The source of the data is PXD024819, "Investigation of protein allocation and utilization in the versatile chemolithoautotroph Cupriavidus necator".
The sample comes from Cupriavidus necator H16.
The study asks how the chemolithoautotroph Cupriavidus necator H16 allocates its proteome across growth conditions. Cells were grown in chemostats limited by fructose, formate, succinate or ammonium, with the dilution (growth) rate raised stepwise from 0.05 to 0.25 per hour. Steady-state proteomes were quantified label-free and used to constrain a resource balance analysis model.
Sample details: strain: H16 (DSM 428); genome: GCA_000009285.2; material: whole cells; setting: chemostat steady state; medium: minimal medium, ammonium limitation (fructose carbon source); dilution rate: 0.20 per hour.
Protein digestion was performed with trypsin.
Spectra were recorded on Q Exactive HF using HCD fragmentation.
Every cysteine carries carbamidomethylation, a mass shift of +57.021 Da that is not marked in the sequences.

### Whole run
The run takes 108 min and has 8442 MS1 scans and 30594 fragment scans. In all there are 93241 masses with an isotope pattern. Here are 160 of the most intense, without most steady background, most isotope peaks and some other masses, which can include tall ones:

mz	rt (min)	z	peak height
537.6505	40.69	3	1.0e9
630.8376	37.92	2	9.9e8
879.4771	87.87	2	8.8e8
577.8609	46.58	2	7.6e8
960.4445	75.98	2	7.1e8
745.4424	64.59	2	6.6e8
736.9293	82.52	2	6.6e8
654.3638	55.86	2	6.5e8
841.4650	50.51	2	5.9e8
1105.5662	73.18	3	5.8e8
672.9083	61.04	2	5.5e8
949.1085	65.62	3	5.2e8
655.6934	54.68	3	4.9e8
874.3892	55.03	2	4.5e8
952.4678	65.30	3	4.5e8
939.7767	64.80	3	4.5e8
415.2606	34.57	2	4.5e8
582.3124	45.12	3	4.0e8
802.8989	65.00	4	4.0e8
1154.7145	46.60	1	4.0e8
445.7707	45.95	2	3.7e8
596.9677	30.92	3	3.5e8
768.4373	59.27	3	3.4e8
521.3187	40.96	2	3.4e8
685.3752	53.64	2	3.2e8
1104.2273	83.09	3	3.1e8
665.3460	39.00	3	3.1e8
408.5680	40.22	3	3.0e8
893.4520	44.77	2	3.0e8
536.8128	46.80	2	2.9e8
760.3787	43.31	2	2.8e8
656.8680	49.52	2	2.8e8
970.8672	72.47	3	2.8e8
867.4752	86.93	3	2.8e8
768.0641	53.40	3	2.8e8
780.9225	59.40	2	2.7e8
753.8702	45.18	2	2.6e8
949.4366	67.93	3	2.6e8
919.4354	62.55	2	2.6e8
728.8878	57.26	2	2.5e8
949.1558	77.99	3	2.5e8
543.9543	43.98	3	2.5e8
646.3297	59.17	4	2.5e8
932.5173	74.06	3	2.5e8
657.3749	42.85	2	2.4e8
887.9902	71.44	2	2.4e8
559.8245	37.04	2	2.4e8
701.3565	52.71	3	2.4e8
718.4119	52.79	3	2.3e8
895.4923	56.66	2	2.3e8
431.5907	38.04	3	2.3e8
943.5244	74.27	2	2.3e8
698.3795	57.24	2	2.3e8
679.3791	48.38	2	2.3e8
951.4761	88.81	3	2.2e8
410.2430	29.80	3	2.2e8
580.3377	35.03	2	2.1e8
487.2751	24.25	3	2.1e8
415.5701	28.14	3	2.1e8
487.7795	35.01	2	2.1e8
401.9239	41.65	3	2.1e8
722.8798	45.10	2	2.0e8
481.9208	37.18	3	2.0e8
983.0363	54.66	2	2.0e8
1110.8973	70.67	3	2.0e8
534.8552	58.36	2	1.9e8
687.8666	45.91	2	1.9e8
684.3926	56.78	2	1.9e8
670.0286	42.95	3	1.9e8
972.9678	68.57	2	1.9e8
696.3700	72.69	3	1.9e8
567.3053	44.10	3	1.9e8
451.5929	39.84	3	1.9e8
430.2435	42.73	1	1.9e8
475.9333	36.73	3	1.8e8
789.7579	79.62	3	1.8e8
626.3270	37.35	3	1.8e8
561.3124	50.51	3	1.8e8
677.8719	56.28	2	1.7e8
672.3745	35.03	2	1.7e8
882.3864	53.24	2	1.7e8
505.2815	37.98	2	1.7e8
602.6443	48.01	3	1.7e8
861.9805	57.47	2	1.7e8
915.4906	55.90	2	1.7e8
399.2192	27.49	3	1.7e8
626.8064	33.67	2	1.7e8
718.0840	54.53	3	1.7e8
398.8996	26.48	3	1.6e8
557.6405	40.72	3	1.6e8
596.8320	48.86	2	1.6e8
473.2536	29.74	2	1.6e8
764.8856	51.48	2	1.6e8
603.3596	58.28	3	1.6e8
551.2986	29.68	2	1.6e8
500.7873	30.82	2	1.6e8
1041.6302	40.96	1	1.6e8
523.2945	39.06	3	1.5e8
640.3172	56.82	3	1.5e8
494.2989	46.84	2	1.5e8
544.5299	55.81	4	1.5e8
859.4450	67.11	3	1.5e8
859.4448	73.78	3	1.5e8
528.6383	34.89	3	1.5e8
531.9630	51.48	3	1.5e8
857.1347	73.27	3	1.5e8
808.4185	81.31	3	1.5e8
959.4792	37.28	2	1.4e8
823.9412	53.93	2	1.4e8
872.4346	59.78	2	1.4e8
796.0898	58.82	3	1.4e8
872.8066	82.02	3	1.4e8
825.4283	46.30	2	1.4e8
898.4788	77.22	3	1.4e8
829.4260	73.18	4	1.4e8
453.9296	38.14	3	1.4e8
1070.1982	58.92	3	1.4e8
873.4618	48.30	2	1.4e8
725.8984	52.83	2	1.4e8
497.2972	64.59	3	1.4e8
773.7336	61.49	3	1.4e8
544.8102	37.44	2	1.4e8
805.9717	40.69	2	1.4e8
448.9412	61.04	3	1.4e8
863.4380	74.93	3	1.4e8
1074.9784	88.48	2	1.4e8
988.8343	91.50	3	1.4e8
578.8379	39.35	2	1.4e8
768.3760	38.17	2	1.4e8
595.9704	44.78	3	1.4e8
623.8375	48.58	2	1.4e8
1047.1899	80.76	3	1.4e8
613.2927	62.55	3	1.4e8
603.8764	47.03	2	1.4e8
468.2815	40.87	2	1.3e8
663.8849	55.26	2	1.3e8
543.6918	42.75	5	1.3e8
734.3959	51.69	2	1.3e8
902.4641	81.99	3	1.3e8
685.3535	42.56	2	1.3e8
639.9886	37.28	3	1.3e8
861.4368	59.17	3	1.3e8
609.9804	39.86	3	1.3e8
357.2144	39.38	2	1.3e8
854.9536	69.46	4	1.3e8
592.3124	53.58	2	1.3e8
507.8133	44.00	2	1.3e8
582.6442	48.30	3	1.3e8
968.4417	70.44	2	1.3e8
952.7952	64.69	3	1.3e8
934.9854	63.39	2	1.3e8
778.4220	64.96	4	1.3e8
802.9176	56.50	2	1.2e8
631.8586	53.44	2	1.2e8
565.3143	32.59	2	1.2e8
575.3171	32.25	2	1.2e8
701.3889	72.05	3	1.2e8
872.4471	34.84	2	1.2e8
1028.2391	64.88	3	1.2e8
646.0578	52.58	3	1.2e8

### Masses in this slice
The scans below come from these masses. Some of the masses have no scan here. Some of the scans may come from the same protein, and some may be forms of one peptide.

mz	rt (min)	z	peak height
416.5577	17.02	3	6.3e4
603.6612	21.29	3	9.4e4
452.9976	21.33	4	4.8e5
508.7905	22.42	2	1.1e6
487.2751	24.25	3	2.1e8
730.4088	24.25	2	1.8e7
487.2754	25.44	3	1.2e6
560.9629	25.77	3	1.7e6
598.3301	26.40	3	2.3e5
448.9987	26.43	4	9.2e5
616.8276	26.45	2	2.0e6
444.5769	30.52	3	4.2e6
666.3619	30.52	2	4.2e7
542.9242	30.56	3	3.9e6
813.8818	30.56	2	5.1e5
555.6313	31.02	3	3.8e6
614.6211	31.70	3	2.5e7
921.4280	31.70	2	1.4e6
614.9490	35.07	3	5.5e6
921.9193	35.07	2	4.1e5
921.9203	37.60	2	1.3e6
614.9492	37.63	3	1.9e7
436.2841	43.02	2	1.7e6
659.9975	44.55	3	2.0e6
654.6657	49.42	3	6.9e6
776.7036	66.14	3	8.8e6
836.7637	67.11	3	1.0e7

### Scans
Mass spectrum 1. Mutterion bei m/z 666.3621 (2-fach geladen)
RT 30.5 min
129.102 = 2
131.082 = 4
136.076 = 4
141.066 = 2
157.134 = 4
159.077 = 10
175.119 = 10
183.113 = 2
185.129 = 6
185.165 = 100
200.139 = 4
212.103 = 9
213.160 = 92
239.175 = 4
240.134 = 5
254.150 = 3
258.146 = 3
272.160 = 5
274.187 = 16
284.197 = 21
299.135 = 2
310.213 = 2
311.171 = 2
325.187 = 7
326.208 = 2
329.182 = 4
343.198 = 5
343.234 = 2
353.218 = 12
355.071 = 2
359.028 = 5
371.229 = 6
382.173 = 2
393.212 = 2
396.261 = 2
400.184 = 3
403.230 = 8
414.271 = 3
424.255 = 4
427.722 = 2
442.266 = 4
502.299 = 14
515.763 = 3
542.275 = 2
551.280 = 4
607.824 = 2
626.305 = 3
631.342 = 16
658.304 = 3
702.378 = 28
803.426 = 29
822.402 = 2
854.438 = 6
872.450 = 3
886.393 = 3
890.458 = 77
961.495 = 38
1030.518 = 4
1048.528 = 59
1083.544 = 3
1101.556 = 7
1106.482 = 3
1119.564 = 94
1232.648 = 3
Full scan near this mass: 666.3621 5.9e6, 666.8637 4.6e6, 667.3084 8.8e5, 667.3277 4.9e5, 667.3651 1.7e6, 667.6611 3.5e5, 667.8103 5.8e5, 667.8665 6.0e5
Peak labels:
mz,ion
175.119,y1
274.187,y2
403.230,y3
502.299,y4
631.342,y5
702.378,y6
803.426,y7
890.458,y8
961.495,y9
1048.528,y10
1119.564,y11
1232.648,y12
213.160,b2
284.197,b3
371.229,b4
442.266,b5
393.212,y7-H2O^2
872.450,y8-H2O
1030.518,y10-H2O
515.763,y10-H2O^2
1101.556,y11-H2O
551.280,y11-H2O^2
607.824,y12-H2O^2
353.218,b4-H2O
424.255,b5-H2O
185.165,a2
343.234,a4
414.271,a5
131.082,int AS-CO
141.066,int AS-H2O
157.134,int LA-CO
159.077,int AS
185.129,int LA
254.150,int LAS-H2O
272.160,int LAS
343.198,int LASA
Sequence: VLASASTAEVEVR
ID confidence: 0.99
Source protein: Large ribosomal subunit protein uL18 (rplR, Q0K635)

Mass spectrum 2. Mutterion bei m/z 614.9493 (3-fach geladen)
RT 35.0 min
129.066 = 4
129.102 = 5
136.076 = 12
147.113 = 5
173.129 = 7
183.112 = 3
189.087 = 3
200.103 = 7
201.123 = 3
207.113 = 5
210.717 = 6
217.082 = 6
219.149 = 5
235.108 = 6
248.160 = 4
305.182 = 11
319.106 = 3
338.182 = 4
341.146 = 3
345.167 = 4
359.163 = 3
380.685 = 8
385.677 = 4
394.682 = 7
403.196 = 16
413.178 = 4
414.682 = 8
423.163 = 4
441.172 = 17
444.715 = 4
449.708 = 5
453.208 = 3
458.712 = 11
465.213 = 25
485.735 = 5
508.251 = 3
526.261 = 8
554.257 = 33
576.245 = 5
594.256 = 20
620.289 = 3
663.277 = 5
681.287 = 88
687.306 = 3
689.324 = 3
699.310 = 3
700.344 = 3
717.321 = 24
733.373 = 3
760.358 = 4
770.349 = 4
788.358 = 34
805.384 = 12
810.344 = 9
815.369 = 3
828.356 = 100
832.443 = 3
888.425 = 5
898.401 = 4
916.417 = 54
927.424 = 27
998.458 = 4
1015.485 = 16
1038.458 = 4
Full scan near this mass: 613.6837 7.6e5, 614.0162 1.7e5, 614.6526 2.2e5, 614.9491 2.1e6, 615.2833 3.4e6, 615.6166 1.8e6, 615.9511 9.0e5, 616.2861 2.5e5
Peak labels:
mz,ion
147.113,y1
248.160,y2
305.182,y3
465.213,y4
594.256,y5
681.287,y6
341.146,y6^2
828.356,y7
414.682,y7^2
927.424,y8
217.082,b2
441.172,b4
554.257,b5
717.321,b6
359.163,b6^2
788.358,b7
394.682,b7^2
916.417,b8
458.712,b8^2
1015.485,b9
508.251,b9^2
129.102,y1-H2O
576.245,y5-H2O
663.277,y6-H2O
810.344,y7-H2O
1038.458,y9-NH3
423.163,b4-H2O
699.310,b6-H2O
770.349,b7-H2O
385.677,b7-H2O^2
898.401,b8-H2O
449.708,b8-H2O^2
998.458,b9-NH3
189.087,a2
413.178,a4
526.261,a5
689.324,a6
760.358,a7
888.425,a8
200.103,int AQ
207.113,int YA-CO
235.108,int YA
319.106,int CGT
338.182,int SHI
453.208,int N[+0.9840]SHI
136.076,Y immonium
Sequence: TN[+0.9840]SHIYAQVFSECGTK
ID confidence: 0.95
Source protein: Large ribosomal subunit protein uL18 (rplR, Q0K635)

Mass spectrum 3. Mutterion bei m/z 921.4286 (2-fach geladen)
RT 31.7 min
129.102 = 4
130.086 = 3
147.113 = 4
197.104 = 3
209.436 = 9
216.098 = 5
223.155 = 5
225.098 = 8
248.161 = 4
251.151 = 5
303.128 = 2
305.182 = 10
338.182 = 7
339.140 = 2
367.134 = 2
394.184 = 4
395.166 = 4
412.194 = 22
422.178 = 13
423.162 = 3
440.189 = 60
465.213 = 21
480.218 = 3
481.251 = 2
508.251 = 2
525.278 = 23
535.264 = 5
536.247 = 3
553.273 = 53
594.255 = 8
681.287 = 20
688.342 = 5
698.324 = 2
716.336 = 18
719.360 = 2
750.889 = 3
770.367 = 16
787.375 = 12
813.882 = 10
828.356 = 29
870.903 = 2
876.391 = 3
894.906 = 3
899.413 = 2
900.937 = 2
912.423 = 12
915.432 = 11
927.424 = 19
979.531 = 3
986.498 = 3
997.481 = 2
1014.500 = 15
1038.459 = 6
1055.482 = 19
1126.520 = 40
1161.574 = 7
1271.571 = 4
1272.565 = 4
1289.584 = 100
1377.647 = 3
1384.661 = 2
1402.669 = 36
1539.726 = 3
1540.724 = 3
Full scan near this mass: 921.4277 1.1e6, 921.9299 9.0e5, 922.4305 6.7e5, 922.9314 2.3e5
Against scan 2, this peptide measures about 0.98 Da lighter. The peaks in common include scan 2's y1, y2, y3, y4, y5, y6, y7 and y8. Shifted by that mass: that scan's b2 to 216.098, b4 to 440.189, b5 to 553.273, b6 to 716.336, b7 to 787.375.
Peak labels:
mz,ion
147.113,y1
248.161,y2
305.182,y3
465.213,y4
594.255,y5
681.287,y6
828.356,y7
927.424,y8
1055.482,y9
1126.520,y10
1289.584,y11
1402.669,y12
1539.726,y13
770.367,y13^2
813.882,y14^2
870.903,y15^2
216.098,b2
303.128,b3
440.189,b4
553.273,b5
716.336,b6
787.375,b7
915.432,b8
1014.500,b9
1161.574,b10
1377.647,b12
129.102,y1-H2O
130.086,y1-NH3
1038.459,y9-NH3
1271.571,y11-H2O
1272.565,y11-NH3
1384.661,y12-H2O
422.178,b4-H2O
423.162,b4-NH3
535.264,b5-H2O
536.247,b5-NH3
698.324,b6-H2O
997.481,b9-NH3
412.194,a4
525.278,a5
688.342,a6
912.423,parent-H2O^2
197.104,int SH-CO
223.155,int HI-CO
225.098,int SH
251.151,int HI
338.182,int SHI
339.140,int NSH
1540.724,y13 iso1
Sequence: TNSHIYAQVFSECGTK
ID confidence: 0.99
Source protein: Large ribosomal subunit protein uL18 (rplR, Q0K635)

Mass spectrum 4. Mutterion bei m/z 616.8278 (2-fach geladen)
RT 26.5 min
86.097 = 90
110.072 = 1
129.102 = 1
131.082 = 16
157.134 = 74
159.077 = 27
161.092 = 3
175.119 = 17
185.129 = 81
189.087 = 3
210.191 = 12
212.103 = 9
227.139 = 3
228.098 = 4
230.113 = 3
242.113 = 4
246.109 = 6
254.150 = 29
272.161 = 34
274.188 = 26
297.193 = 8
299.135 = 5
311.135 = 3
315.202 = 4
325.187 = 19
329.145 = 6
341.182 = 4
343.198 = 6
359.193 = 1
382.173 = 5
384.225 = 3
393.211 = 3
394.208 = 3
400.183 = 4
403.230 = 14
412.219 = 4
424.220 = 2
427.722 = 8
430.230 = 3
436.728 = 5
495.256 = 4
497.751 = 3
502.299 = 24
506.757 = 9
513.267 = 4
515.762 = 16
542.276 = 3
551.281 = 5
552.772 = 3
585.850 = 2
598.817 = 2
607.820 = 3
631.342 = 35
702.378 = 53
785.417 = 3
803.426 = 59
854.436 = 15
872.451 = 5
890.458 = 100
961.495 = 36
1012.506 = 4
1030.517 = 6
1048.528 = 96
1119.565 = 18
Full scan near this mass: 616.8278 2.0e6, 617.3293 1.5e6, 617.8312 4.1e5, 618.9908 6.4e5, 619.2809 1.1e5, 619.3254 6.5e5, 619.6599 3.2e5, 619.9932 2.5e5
Compared with scan 1, the neutral mass is about 99.07 Da lighter. Shared peaks include scan 1's y4, y5, y6, y7, y8, y9, y10 and y11. Shifted by that mass: that scan's b3 to 185.129 (b2 here), b4 to 272.161 (b3 here), b5 to 343.198 (b4 here).
Peak labels:
mz,ion
175.119,y1
274.188,y2
403.230,y3
502.299,y4
631.342,y5
702.378,y6
803.426,y7
890.458,y8
961.495,y9
1048.528,y10
1119.565,y11
185.129,b2
272.161,b3
343.198,b4
430.230,b5
785.417,y7-H2O
393.211,y7-H2O^2
872.451,y8-H2O
436.728,y8-H2O^2
1030.517,y10-H2O
515.762,y10-H2O^2
551.281,y11-H2O^2
254.150,b3-H2O
325.187,b4-H2O
412.219,b5-H2O
513.267,b6-H2O
157.134,a2
315.202,a4
607.820,parent-H2O^2
131.082,int AS-CO
159.077,int AS
161.092,int ST-CO
189.087,int ST
212.103,int ASA-H2O
228.098,int SAS-H2O
230.113,int ASA
246.109,int SAS
86.097,L/I immonium
Sequence: LASASTAEVEVR
ID confidence: 0.99
Source protein: Large ribosomal subunit protein uL18 (rplR, Q0K635)

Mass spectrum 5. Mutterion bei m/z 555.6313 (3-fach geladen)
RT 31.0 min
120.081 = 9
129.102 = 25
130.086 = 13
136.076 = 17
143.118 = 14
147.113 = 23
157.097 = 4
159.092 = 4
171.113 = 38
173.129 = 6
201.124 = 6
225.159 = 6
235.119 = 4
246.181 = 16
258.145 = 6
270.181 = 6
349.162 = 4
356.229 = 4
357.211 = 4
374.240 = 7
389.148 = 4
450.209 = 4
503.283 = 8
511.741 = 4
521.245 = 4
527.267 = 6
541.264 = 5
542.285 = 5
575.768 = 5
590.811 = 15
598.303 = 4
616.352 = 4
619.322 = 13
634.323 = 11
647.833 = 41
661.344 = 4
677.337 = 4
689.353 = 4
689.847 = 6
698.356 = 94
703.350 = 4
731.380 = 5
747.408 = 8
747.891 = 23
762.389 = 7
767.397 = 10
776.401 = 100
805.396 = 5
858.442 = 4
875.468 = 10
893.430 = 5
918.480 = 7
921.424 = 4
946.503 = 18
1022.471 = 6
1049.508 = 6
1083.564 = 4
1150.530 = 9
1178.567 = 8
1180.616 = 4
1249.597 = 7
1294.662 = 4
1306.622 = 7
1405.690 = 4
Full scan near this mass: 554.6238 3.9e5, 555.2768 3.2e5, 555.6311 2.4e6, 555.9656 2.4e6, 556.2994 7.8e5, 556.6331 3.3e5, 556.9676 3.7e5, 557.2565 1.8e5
Peak labels:
mz,ion
147.113,y1
246.181,y2
374.240,y3
503.283,y4
634.323,y5
747.408,y6
875.468,y7
946.503,y8
1083.564,y9
542.285,y9^2
1180.616,y10
590.811,y10^2
619.322,y11^2
1294.662,y12
647.833,y12^2
698.356,y13^2
747.891,y14^2
776.401,y15^2
171.113,b2
270.181,b3
918.480,b10
129.102,y1-H2O
130.086,y1-NH3
356.229,y3-H2O
357.211,y3-NH3
858.442,y7-NH3
689.353,y13-H2O^2
689.847,y13-NH3^2
767.397,y15-H2O^2
143.118,a2
157.097,int GV
173.129,int VT-CO
201.124,int VT
235.119,int PH
258.145,int GVT
349.162,int GGPH
389.148,int MEQ
Sequence: IGVTGGPHAQIMEQVK
ID confidence: 0.99
Source protein: Lipoprotein (H16_A0813, Q0KDG1)

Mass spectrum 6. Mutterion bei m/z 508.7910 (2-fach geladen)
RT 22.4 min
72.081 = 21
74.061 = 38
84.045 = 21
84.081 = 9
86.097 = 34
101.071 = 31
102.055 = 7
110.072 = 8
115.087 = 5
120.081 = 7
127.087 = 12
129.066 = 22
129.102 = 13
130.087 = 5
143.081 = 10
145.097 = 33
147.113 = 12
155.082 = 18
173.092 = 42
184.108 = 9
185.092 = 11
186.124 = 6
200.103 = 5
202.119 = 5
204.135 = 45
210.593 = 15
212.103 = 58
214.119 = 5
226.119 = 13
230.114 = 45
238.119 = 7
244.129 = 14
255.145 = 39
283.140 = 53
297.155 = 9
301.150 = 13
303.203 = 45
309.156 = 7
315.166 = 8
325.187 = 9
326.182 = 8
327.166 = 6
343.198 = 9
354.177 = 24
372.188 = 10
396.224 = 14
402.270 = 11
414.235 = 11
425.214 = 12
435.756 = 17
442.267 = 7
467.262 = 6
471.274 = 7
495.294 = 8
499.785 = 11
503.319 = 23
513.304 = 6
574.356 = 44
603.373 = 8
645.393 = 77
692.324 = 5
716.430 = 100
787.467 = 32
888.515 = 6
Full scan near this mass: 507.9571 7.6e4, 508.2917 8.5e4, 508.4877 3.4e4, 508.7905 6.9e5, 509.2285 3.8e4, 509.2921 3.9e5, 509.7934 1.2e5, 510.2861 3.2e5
Peak labels:
mz,ion
147.113,y1
204.135,y2
303.203,y3
402.270,y4
503.319,y5
574.356,y6
645.393,y7
716.430,y8
787.467,y9
888.515,y10
129.066,b2
230.114,b3
301.150,b4
372.188,b5
129.102,y1-H2O
130.087,y1-NH3
186.124,y2-H2O
435.756,y10-H2O^2
471.274,y11-H2O^2
212.103,b3-H2O
283.140,b4-H2O
354.177,b5-H2O
425.214,b6-H2O
101.071,a2
202.119,a3
499.785,parent-H2O^2
115.087,int AA-CO
143.081,int AA
145.097,int AT-CO
155.082,int AT-H2O
173.092,int AT
214.119,int AAA
226.119,int ATA-H2O
244.129,int ATA
315.166,int ATAA
343.198,int AATV
72.081,V immonium
74.061,T immonium
84.081,K-NH3 immonium
Sequence: GATAAAATVVGK
ID confidence: 0.99
Source protein: Large ribosomal subunit protein uL18 (rplR, Q0K635)

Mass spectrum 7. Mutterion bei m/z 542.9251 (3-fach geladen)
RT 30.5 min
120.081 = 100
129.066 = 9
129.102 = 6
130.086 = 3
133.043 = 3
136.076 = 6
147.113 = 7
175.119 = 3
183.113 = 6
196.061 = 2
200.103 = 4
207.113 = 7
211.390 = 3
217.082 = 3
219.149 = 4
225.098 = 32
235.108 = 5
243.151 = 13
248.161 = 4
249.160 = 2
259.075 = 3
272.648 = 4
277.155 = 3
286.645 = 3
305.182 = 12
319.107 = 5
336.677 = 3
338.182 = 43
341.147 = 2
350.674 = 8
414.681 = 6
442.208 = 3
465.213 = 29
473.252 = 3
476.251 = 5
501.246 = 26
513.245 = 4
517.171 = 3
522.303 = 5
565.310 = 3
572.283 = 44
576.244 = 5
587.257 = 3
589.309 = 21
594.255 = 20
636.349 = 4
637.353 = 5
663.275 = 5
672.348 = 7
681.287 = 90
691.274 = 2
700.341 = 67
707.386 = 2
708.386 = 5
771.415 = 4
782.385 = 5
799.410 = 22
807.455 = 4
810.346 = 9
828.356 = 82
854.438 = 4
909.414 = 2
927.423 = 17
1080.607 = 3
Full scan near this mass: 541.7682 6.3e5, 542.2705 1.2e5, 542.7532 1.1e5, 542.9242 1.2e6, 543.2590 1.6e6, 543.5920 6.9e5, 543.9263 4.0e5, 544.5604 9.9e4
Against scan 3, the neutral mass is about 215.09 Da lighter. Shared peaks include scan 3's y1, y2, y3, y4, y5, y6, y7 and y8. Moved by the same mass: scan 3's b4 to 225.098 (b2 here), b5 to 338.182 (b3 here), b6 to 501.246 (b4 here), b7 to 572.283 (b5 here), b8 to 700.341 (b6 here).
Peak labels:
mz,ion
147.113,y1
248.161,y2
305.182,y3
465.213,y4
594.255,y5
681.287,y6
341.147,y6^2
828.356,y7
414.681,y7^2
927.423,y8
225.098,b2
338.182,b3
501.246,b4
572.283,b5
286.645,b5^2
700.341,b6
350.674,b6^2
799.410,b7
129.102,y1-H2O
130.086,y1-NH3
576.244,y5-H2O
663.275,y6-H2O
810.346,y7-H2O
909.414,y8-H2O
782.385,b7-NH3
473.252,a4
672.348,a6
771.415,a7
200.103,int AQ
207.113,int YA-CO
217.082,int SE
235.108,int YA
249.160,int IY-CO
277.155,int IY
319.107,int CGT
476.251,int IYAQ
120.081,F immonium
133.043,C(cam) immonium
136.076,Y immonium
Sequence: SHIYAQVFSECGTK
ID confidence: 0.99
Source protein: Large ribosomal subunit protein uL18 (rplR, Q0K635)

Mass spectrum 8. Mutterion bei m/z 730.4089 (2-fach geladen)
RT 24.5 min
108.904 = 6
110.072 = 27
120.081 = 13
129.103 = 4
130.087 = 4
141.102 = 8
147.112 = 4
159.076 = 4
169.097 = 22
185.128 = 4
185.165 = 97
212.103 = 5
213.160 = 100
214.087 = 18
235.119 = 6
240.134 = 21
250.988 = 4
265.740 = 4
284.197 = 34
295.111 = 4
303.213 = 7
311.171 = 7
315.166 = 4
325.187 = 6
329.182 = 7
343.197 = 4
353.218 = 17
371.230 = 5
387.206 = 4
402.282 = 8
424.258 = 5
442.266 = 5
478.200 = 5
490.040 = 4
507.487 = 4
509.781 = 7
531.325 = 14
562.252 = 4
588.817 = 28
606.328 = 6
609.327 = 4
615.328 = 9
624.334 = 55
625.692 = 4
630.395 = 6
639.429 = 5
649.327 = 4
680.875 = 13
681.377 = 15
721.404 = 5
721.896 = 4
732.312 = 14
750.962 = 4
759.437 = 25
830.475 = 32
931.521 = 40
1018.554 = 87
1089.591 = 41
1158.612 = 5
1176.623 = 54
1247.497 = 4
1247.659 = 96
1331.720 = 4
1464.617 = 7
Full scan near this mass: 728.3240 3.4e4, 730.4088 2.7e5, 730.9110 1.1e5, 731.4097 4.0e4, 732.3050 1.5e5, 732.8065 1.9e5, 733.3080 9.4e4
Against scan 1, this peptide measures about 128.09 Da heavier. The peaks in common include that scan's b2, b3, b4 and b5. Moved by the same mass: that scan's y1 to 303.213 (y2 here), y2 to 402.282 (y3 here), y3 to 531.325 (y4 here), y4 to 630.395 (y5 here), y5 to 759.437 (y6 here).
Peak labels:
mz,ion
147.112,y1
303.213,y2
402.282,y3
531.325,y4
630.395,y5
759.437,y6
830.475,y7
931.521,y8
1018.554,y9
509.781,y9^2
1089.591,y10
1176.623,y11
588.817,y11^2
1247.659,y12
624.334,y12^2
680.875,y13^2
213.160,b2
284.197,b3
371.230,b4
442.266,b5
129.103,y1-H2O
130.087,y1-NH3
1158.612,y11-H2O
615.328,y12-H2O^2
353.218,b4-H2O
424.258,b5-H2O
185.165,a2
721.404,parent-H2O^2
721.896,parent-NH3^2
159.076,int AS
185.128,int LA
343.197,int LASA
681.377,y13^2 iso1
Sequence: VLASASTAEVEVRK
ID confidence: 0.99
Source protein: Large ribosomal subunit protein uL18 (rplR, Q0K635)

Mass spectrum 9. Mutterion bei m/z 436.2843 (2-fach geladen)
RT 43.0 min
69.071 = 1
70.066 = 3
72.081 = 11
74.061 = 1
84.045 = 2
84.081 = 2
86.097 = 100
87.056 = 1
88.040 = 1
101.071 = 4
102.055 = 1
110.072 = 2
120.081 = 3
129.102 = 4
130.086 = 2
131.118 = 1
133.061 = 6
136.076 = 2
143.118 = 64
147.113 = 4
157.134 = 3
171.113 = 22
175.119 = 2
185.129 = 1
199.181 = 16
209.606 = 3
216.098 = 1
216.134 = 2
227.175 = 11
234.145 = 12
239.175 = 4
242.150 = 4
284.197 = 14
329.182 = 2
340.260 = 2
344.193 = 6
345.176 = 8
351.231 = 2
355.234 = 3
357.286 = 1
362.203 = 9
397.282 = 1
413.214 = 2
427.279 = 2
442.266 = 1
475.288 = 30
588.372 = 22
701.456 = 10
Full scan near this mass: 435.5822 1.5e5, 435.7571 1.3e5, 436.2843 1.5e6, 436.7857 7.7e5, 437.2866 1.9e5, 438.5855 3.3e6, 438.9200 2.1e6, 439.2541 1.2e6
Peak labels:
mz,ion
147.113,y1
234.145,y2
362.203,y3
475.288,y4
588.372,y5
701.456,y6
351.231,y6^2
171.113,b2
284.197,b3
397.282,b4
129.102,y1-H2O
130.086,y1-NH3
216.134,y2-H2O
344.193,y3-H2O
345.176,y3-NH3
143.118,a2
427.279,parent-H2O^2
199.181,int LL-CO
216.098,int QS
227.175,int LL
242.150,int LQ
329.182,int LQS
340.260,int LLL
355.234,int LLQ
442.266,int LLQS
84.045,Q-NH3 immonium
84.081,K-NH3 immonium
86.097,L/I immonium
101.071,Q immonium
Sequence: GLLLLQSK
ID confidence: 0.99
Source protein: Lipoprotein (H16_A0813, Q0KDG1)

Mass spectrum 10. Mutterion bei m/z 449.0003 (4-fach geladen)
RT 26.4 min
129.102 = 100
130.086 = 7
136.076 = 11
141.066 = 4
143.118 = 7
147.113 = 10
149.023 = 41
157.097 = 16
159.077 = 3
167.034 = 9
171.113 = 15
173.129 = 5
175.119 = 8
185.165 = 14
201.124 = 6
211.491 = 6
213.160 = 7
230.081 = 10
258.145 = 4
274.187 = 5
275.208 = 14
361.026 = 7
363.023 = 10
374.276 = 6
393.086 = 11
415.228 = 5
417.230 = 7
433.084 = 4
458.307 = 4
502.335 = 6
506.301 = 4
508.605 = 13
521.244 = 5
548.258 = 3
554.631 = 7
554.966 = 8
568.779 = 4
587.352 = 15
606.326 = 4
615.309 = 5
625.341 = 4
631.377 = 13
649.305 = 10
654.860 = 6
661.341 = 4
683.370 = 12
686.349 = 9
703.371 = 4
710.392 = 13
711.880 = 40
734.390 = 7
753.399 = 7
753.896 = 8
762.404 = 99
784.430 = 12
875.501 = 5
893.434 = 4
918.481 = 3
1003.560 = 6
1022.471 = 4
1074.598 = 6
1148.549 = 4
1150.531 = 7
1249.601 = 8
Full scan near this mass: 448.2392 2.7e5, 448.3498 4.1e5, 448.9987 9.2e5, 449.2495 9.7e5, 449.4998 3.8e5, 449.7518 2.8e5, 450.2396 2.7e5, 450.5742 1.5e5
Compared with scan 5, the neutral mass is about 128.10 Da heavier. The peaks in common include scan 5's b2, b10 and y1. Moved by the same mass: that scan's y2 to 374.276 (y3 here), y3 to 502.335 (y4 here), y4 to 631.377 (y5 here), y6 to 875.501 (y7 here), y7 to 1003.560 (y8 here).
Peak labels:
mz,ion
147.113,y1
275.208,y2
374.276,y3
502.335,y4
631.377,y5
875.501,y7
1003.560,y8
1074.598,y9
606.326,y10^2
654.860,y11^2
683.370,y12^2
711.880,y13^2
508.605,y14^3
171.113,b2
918.481,b10
129.102,y1-H2O
130.086,y1-NH3
703.371,y13-NH3^2
753.399,y14-H2O^2
753.896,y14-NH3^2
143.118,a2
258.145,int GVT
Sequence: IGVTGGPHAQIMEQVKK
ID confidence: 0.99
Source protein: Lipoprotein (H16_A0813, Q0KDG1)

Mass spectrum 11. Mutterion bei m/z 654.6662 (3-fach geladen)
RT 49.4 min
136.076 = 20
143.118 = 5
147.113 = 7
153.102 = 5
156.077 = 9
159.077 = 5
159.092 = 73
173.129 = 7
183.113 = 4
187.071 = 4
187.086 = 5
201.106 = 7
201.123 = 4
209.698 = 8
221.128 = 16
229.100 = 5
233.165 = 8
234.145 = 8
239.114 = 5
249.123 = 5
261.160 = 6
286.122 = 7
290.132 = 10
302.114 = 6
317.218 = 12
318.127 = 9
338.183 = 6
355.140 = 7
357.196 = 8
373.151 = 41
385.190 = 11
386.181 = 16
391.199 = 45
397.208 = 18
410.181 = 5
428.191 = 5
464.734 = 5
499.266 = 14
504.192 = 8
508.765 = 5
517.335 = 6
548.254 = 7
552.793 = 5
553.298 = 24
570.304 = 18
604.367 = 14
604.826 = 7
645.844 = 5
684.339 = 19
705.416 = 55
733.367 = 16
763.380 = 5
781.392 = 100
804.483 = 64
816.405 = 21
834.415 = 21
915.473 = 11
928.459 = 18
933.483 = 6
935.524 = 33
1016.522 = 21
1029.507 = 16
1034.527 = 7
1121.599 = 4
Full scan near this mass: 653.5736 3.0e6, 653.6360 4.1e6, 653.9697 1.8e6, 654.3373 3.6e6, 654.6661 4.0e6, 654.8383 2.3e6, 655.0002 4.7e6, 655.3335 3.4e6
Peak labels:
mz,ion
147.113,y1
234.145,y2
397.208,y3
553.298,y5
684.339,y6
781.392,y7
391.199,y7^2
928.459,y8
464.734,y8^2
1029.507,y9
249.123,b2
386.181,b3
499.266,b4
570.304,b5
733.367,b6
834.415,b7
933.483,b8
1034.527,b9
763.380,y7-H2O
816.405,b7-H2O
915.473,b8-H2O
1016.522,b9-H2O
508.765,b9-H2O^2
221.128,a2
173.129,int TV-CO
183.113,int TV-H2O
201.106,int PM-CO
201.123,int TV
229.100,int PM
239.114,int TH
286.122,int PMG
385.190,int PMGV
548.254,int PMGVY
136.076,Y immonium
Sequence: FTHIAYTVTFPMGVYSK
ID confidence: 0.99
Source protein: Lipoprotein (H16_A0813, Q0KDG1)

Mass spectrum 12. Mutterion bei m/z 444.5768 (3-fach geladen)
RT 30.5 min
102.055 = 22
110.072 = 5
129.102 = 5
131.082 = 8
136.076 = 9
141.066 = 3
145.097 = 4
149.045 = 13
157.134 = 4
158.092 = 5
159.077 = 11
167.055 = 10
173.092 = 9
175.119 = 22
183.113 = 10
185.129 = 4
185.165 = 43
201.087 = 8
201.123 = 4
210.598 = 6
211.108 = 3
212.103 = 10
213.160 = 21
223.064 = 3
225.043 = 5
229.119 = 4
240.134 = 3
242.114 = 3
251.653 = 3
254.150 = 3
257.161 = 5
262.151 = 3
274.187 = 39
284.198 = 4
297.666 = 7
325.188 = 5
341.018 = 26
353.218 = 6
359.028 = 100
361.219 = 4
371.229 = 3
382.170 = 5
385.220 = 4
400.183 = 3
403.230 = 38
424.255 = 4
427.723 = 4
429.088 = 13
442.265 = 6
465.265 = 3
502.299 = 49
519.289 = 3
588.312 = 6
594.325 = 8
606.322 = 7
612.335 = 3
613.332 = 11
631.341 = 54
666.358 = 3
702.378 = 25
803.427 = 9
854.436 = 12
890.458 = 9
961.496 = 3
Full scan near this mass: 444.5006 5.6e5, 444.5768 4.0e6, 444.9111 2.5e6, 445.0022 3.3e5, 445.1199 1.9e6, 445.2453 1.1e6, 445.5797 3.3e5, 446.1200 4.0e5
Same neutral mass as scan 1, at another charge and at about the same time. Recurring here: scan 1's y2, y3, y4, y5, y6, y7, y8 and y9.
Peak labels:
mz,ion
175.119,y1
274.187,y2
403.230,y3
502.299,y4
251.653,y4^2
631.341,y5
702.378,y6
803.427,y7
890.458,y8
961.496,y9
213.160,b2
284.198,b3
371.229,b4
442.265,b5
158.092,y1-NH3
257.161,y2-NH3
385.220,y3-H2O
613.332,y5-H2O
353.218,b4-H2O
424.255,b5-H2O
612.335,b7-H2O
185.165,a2
666.358,parent^2
131.082,int AS-CO
141.066,int AS-H2O
145.097,int TA-CO
157.134,int LA-CO
159.077,int AS
173.092,int TA
185.129,int LA
201.087,int AE
201.123,int EV-CO
211.108,int EV-H2O
229.119,int EV
102.055,E immonium
Sequence: VLASASTAEVEVR
ID confidence: 0.99
Source protein: Large ribosomal subunit protein uL18 (rplR, Q0K635)

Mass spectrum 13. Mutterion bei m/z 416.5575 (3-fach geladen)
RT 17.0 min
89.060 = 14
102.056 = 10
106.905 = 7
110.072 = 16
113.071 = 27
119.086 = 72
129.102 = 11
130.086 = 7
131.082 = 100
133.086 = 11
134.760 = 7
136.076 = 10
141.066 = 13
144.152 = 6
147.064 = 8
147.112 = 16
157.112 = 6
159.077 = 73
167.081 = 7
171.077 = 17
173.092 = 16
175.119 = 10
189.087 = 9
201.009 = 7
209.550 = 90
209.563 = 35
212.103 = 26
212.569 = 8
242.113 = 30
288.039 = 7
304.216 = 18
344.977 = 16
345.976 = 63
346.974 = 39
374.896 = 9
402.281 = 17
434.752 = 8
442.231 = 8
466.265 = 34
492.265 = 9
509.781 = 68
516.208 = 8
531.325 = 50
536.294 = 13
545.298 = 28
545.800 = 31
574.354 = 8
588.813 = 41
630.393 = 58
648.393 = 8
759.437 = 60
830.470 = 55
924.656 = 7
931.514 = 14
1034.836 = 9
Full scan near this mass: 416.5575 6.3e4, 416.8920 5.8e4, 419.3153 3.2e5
Against scan 8, the neutral mass is about 212.15 Da lighter. Recurring here: scan 8's y3, y4, y5, y6, y7, y8, y9^2 and y11^2. Shifted by that mass: scan 8's b4 to 159.077 (b2 here).
Peak labels:
mz,ion
147.112,y1
402.281,y3
531.325,y4
630.393,y5
759.437,y6
830.470,y7
931.514,y8
466.265,y8^2
509.781,y9^2
545.298,y10^2
588.813,y11^2
159.077,b2
129.102,y1-H2O
130.086,y1-NH3
536.294,y10-H2O^2
141.066,b2-H2O
212.103,b3-H2O
131.082,a2
171.077,int ST-H2O
173.092,int TA
189.087,int ST
102.056,E immonium
545.800,y10^2 iso1
Sequence: ASASTAEVEVRK
ID confidence: 0.99
Source protein: Large ribosomal subunit protein uL18 (rplR, Q0K635)

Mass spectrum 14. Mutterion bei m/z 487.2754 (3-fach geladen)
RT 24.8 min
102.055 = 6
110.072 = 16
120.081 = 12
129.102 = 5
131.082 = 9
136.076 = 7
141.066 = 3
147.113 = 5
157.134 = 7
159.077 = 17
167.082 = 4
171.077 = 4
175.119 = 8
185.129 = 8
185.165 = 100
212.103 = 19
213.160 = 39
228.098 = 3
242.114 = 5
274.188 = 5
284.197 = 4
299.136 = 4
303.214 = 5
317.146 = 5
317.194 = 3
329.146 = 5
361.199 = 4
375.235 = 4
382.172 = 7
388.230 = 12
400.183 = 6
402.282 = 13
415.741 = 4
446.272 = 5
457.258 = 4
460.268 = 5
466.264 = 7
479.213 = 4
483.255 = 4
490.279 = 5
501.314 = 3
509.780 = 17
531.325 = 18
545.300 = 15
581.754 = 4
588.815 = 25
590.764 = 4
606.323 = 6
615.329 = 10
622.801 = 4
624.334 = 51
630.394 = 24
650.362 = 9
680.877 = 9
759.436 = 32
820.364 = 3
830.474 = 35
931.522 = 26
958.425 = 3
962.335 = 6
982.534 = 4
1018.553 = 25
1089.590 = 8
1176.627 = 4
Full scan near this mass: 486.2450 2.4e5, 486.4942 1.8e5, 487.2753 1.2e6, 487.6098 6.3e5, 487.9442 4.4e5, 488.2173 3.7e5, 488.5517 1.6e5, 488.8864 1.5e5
Same neutral mass as scan 8, in a different charge state and at about the same time. The peaks in common include scan 8's y8, y9, y9^2, y10, y11, y11^2, y12^2 and y13^2.
Peak labels:
mz,ion
147.113,y1
303.214,y2
402.282,y3
531.325,y4
630.394,y5
759.436,y6
830.474,y7
415.741,y7^2
931.522,y8
466.264,y8^2
1018.553,y9
509.780,y9^2
1089.590,y10
545.300,y10^2
1176.627,y11
588.815,y11^2
624.334,y12^2
680.877,y13^2
213.160,b2
284.197,b3
129.102,y1-H2O
457.258,y8-H2O^2
615.329,y12-H2O^2
185.165,a2
131.082,int AS-CO
141.066,int AS-H2O
157.134,int LA-CO
159.077,int AS
185.129,int LA
317.146,int ASAS
102.055,E immonium
Sequence: VLASASTAEVEVRK
ID confidence: 0.99
Source protein: Large ribosomal subunit protein uL18 (rplR, Q0K635)

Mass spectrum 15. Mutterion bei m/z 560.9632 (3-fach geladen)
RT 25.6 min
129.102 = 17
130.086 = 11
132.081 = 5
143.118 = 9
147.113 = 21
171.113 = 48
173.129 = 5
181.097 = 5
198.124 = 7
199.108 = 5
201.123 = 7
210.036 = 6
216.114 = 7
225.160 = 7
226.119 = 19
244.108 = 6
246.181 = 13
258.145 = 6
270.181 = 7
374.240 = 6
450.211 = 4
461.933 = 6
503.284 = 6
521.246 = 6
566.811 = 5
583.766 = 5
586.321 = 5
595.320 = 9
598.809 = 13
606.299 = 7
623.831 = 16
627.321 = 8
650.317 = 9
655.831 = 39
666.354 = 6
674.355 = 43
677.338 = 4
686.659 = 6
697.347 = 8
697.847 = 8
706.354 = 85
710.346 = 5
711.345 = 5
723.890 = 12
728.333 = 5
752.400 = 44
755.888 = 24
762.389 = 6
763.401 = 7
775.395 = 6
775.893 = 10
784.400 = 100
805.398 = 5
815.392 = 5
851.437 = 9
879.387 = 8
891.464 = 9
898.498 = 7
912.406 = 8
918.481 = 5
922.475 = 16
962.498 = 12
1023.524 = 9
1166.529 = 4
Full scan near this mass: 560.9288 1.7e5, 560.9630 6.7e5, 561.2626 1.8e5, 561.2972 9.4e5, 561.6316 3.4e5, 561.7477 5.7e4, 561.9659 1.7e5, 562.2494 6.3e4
Relative to scan 5, the neutral mass is about 16.00 Da heavier. Shared peaks include that scan's b2, b3, b10, y1, y2, y3 and y4. Shifted by that mass, divided by the ion's charge: that scan's y5 to 650.317, y6 to 763.401, y7 to 891.464, y8 to 962.498, y10^2 to 598.809.
Peak labels:
mz,ion
147.113,y1
246.181,y2
374.240,y3
503.284,y4
650.317,y5
763.401,y6
891.464,y7
962.498,y8
598.809,y10^2
627.321,y11^2
655.831,y12^2
706.354,y13^2
755.888,y14^2
784.400,y15^2
171.113,b2
270.181,b3
918.481,b10
129.102,y1-H2O
130.086,y1-NH3
586.321,y5-CH4SO
898.498,y8-CH4SO
566.811,y10-CH4SO^2
595.320,y11-CH4SO^2
623.831,y12-CH4SO^2
674.355,y13-CH4SO^2
697.347,y13-H2O^2
697.847,y13-NH3^2
723.890,y14-CH4SO^2
752.400,y15-CH4SO^2
775.395,y15-H2O^2
775.893,y15-NH3^2
143.118,a2
173.129,int VT-CO
201.123,int VT
258.145,int GVT
Sequence: IGVTGGPHAQIM[+15.9949]EQVK
ID confidence: 0.99
Source protein: Lipoprotein (H16_A0813, Q0KDG1)

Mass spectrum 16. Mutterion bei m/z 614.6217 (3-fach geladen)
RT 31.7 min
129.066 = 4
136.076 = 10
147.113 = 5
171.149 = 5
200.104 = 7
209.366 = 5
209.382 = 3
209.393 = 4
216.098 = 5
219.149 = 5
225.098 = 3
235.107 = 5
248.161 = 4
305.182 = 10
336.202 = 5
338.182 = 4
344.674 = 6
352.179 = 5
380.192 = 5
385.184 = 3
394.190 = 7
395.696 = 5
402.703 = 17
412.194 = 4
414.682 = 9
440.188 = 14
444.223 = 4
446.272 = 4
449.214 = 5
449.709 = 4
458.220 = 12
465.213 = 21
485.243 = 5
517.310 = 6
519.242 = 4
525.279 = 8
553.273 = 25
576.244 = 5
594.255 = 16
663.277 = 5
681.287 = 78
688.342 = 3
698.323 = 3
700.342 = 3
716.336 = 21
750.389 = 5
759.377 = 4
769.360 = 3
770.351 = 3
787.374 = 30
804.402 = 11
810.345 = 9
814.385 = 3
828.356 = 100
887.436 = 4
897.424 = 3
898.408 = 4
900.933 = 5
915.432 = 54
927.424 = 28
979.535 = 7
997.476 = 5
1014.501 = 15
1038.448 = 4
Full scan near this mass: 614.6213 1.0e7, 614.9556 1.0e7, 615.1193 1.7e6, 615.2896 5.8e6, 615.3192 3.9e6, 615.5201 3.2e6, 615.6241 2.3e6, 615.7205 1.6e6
Same neutral mass as scan 3, at another charge and at about the same time. Shared peaks include that scan's y1, y2, y3, y4, y5, y6, y7 and y8.
Peak labels:
mz,ion
147.113,y1
248.161,y2
305.182,y3
465.213,y4
594.255,y5
681.287,y6
828.356,y7
414.682,y7^2
927.424,y8
216.098,b2
440.188,b4
553.273,b5
716.336,b6
787.374,b7
394.190,b7^2
915.432,b8
458.220,b8^2
1014.501,b9
576.244,y5-H2O
663.277,y6-H2O
810.345,y7-H2O
1038.448,y9-NH3
519.242,y9-H2O^2
698.323,b6-H2O
769.360,b7-H2O
770.351,b7-NH3
385.184,b7-H2O^2
897.424,b8-H2O
898.408,b8-NH3
449.214,b8-H2O^2
449.709,b8-NH3^2
997.476,b9-NH3
412.194,a4
525.279,a5
688.342,a6
759.377,a7
887.436,a8
200.104,int AQ
225.098,int SH
235.107,int YA
338.182,int SHI
136.076,Y immonium
Sequence: TNSHIYAQVFSECGTK
ID confidence: 0.99
Source protein: Large ribosomal subunit protein uL18 (rplR, Q0K635)
Likely co-fragmented peptide: VVHVLTHDSIGLGEDGPTHQPVEHAASLR, charge 5, m/z 615.12; its peaks: b3 336.202, y4 446.272, y5 517.310, y9 979.535

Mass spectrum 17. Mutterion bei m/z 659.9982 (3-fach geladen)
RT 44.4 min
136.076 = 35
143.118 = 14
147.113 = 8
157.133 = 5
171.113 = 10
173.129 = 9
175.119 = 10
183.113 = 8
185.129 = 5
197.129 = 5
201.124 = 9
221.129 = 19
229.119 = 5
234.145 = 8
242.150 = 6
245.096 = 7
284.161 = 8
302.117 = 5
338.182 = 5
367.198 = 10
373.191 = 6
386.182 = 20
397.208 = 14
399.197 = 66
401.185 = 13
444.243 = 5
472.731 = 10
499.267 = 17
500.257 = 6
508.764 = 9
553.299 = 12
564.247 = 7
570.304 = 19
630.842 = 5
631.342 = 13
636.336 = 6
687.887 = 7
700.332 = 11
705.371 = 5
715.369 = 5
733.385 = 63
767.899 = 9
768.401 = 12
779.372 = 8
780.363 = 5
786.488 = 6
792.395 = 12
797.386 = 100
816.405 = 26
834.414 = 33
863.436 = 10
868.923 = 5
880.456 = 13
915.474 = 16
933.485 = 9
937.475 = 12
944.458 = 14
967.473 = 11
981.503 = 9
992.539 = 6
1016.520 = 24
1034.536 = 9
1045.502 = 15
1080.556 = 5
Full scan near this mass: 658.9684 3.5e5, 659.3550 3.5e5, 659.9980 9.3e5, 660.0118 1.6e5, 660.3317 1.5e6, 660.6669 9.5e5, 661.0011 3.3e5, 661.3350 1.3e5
Compared with scan 11, this peptide measures about 16.00 Da heavier. Recurring here: scan 11's b5, b7, b8, b9, y1, y2, y3 and y5. Moved by the same mass, divided by the ion's charge: scan 11's y6 to 700.332, y7 to 797.386, y7^2 to 399.197, y8 to 944.458, y8^2 to 472.731.
Peak labels:
mz,ion
147.113,y1
234.145,y2
397.208,y3
553.299,y5
700.332,y6
797.386,y7
399.197,y7^2
944.458,y8
472.731,y8^2
1045.502,y9
386.182,b3
499.267,b4
570.304,b5
834.414,b7
933.485,b8
1034.536,b9
636.336,y6-CH4SO
733.385,y7-CH4SO
779.372,y7-H2O
780.363,y7-NH3
367.198,y7-CH4SO^2
880.456,y8-CH4SO
981.503,y9-CH4SO
816.405,b7-H2O
915.474,b8-H2O
1016.520,b9-H2O
508.764,b9-H2O^2
221.129,a2
157.133,int IA-CO
173.129,int TV-CO
183.113,int TV-H2O
185.129,int IA
201.124,int TV
245.096,int PM[+15.9949]
302.117,int PM[+15.9949]G
401.185,int PM[+15.9949]GV
564.247,int PM[+15.9949]GVY
136.076,Y immonium
Sequence: FTHIAYTVTFPM[+15.9949]GVYSK
ID confidence: 0.99
Source protein: Lipoprotein (H16_A0813, Q0KDG1)

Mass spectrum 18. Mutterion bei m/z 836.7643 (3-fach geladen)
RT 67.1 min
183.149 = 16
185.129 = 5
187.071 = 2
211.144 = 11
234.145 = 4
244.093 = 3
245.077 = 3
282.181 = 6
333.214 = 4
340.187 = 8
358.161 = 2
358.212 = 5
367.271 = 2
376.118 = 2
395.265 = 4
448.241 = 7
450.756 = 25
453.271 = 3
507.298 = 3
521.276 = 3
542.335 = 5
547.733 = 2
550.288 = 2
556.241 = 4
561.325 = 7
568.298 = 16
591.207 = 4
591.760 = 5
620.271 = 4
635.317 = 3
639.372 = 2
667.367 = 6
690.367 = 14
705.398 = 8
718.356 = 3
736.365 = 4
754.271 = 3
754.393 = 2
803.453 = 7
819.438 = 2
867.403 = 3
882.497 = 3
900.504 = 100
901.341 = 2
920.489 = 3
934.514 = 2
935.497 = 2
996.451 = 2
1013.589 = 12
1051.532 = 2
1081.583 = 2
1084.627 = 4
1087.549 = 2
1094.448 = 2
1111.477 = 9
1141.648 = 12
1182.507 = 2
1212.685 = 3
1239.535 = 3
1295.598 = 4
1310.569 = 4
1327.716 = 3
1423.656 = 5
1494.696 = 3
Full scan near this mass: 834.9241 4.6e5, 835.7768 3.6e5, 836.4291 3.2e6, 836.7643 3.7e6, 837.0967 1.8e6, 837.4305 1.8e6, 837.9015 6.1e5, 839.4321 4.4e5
Peak labels: none made
Sequence: unidentified

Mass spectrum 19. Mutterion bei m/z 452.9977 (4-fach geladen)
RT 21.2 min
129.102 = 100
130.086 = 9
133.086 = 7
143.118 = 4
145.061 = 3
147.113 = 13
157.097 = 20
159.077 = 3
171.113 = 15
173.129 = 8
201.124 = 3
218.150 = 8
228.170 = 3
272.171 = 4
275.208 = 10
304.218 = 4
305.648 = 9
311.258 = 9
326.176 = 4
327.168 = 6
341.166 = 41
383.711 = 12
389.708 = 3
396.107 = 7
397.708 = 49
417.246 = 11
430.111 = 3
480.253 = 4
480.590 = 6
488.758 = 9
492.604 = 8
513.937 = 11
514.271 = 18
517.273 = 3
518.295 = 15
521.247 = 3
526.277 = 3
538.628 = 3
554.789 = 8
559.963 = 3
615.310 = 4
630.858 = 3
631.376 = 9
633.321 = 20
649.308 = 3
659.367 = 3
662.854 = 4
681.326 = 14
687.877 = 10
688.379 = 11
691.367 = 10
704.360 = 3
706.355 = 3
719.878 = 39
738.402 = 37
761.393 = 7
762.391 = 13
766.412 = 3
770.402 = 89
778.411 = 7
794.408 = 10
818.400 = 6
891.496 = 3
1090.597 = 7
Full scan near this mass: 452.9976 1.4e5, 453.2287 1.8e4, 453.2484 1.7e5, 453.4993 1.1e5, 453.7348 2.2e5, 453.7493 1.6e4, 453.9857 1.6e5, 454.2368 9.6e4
Compared with scan 10, this peptide measures about 15.99 Da heavier. The peaks in common include scan 10's b2, y1, y2 and y5. Moved by the same mass, divided by the ion's charge: that scan's y7 to 891.496, y9 to 1090.597, y11^2 to 662.854, y12^2 to 691.367, y13^2 to 719.878.
Peak labels:
mz,ion
147.113,y1
275.208,y2
631.376,y5
778.411,y6
389.708,y6^2
891.496,y7
1090.597,y9
662.854,y11^2
691.367,y12^2
719.878,y13^2
480.253,y13^3
770.402,y14^2
513.937,y14^3
171.113,b2
129.102,y1-H2O
130.086,y1-NH3
761.393,y6-NH3
630.858,y11-CH4SO^2
659.367,y12-CH4SO^2
687.877,y13-CH4SO^2
738.402,y14-CH4SO^2
143.118,a2
480.590,y13^3 iso1
514.271,y14^3 iso1
688.379,y13-CH4SO^2 iso1
Sequence: IGVTGGPHAQIM[+15.9949]EQVKK
ID confidence: 0.99
Source protein: Lipoprotein (H16_A0813, Q0KDG1)
Likely co-fragmented peptide: RMGHAGALISGGADTAQAK, charge 4, m/z 453.73; its peaks: y2 218.150, y4 417.246, y5 518.295, y6 633.321, b7 681.326, y7 704.360, b8 794.408, y9 818.400

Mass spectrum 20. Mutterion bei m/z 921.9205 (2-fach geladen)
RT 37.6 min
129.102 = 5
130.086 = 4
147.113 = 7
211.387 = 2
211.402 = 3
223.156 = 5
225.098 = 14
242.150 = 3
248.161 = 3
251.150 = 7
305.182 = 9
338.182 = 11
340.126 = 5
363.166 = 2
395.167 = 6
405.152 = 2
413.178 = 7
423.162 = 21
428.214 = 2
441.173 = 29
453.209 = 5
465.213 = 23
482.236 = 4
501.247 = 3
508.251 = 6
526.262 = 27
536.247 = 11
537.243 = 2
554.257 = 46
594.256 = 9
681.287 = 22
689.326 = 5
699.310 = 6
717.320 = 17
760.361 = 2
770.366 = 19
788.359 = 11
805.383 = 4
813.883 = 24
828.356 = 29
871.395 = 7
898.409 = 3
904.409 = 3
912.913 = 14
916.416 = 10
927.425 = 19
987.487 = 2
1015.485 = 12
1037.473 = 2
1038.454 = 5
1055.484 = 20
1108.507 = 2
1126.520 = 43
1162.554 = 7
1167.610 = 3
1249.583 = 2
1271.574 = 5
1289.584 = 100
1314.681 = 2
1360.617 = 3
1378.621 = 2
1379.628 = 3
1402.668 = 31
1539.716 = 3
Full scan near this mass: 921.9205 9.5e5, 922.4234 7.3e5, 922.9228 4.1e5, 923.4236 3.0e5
The same neutral mass as scan 2, at another charge, but 3 min later. Shared peaks include scan 2's y1, y2, y3, y4, y5, y6, y7 and y8.
Peak labels:
mz,ion
147.113,y1
248.161,y2
305.182,y3
465.213,y4
594.256,y5
681.287,y6
828.356,y7
927.425,y8
1055.484,y9
1126.520,y10
1289.584,y11
1402.668,y12
1539.716,y13
770.366,y13^2
813.883,y14^2
871.395,y15^2
441.173,b4
554.257,b5
717.320,b6
788.359,b7
916.416,b8
1015.485,b9
508.251,b9^2
1162.554,b10
1249.583,b11
1378.621,b12
129.102,y1-H2O
130.086,y1-NH3
1037.473,y9-H2O
1038.454,y9-NH3
1108.507,y10-H2O
1271.574,y11-H2O
423.162,b4-H2O
536.247,b5-H2O
699.310,b6-H2O
898.409,b8-H2O
1360.617,b12-H2O
413.178,a4
526.262,a5
689.326,a6
760.361,a7
987.487,a9
912.913,parent-H2O^2
223.156,int HI-CO
225.098,int SH
251.150,int HI
338.182,int SHI
340.126,int N[+0.9840]SH
363.166,int YAQ
453.209,int N[+0.9840]SHI
501.247,int SHIY
1379.628,b12 iso1
Sequence: TN[+0.9840]SHIYAQVFSECGTK
ID confidence: 0.99
Source protein: Large ribosomal subunit protein uL18 (rplR, Q0K635)

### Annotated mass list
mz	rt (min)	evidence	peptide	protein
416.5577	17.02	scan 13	ASASTAEVEVRK	rplR
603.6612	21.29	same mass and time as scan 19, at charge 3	IGVTGGPHAQIM[+15.9949]EQVKK	Lipoprotein (Q0KDG1)
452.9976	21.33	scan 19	IGVTGGPHAQIM[+15.9949]EQVKK	Lipoprotein (Q0KDG1)
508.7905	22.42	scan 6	GATAAAATVVGK	rplR
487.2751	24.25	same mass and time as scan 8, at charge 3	VLASASTAEVEVRK	rplR
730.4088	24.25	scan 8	VLASASTAEVEVRK	rplR
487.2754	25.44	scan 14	VLASASTAEVEVRK	rplR
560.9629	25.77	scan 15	IGVTGGPHAQIM[+15.9949]EQVK	Lipoprotein (Q0KDG1)
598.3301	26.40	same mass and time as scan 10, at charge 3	IGVTGGPHAQIMEQVKK	Lipoprotein (Q0KDG1)
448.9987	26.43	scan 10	IGVTGGPHAQIMEQVKK	Lipoprotein (Q0KDG1)
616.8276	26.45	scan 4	LASASTAEVEVR	rplR
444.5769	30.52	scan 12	VLASASTAEVEVR	rplR
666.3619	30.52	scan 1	VLASASTAEVEVR	rplR
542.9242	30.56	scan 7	SHIYAQVFSECGTK	rplR
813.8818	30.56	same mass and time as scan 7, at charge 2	SHIYAQVFSECGTK	rplR
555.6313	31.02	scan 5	IGVTGGPHAQIMEQVK	Lipoprotein (Q0KDG1)
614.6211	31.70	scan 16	TNSHIYAQVFSECGTK	rplR
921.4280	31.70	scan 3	TNSHIYAQVFSECGTK	rplR
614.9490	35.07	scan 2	TN[+0.9840]SHIYAQVFSECGTK	rplR
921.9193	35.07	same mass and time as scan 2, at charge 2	TN[+0.9840]SHIYAQVFSECGTK	rplR
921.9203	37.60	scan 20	TN[+0.9840]SHIYAQVFSECGTK	rplR
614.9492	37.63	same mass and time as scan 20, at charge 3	TN[+0.9840]SHIYAQVFSECGTK	rplR
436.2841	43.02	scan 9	GLLLLQSK	Lipoprotein (Q0KDG1)
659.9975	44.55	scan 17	FTHIAYTVTFPM[+15.9949]GVYSK	Lipoprotein (Q0KDG1)
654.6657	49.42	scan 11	FTHIAYTVTFPMGVYSK	Lipoprotein (Q0KDG1)
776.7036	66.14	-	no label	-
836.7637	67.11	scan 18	no label	-

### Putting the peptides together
- Scans 1, 2, 3, 4, 6, 7, 8, 12, 13, 14, 16 and 20: 7 peptides of Large ribosomal subunit protein uL18 (rplR, Q0K635). These scans cover residues 32-61 and 67-78 of its 119 residues.
- Scans 5, 9, 10, 11, 15, 17 and 19: 4 peptides of Lipoprotein (H16_A0813, Q0KDG1). These scans cover residues 32-48, 99-115 and 141-148 of its 265 residues.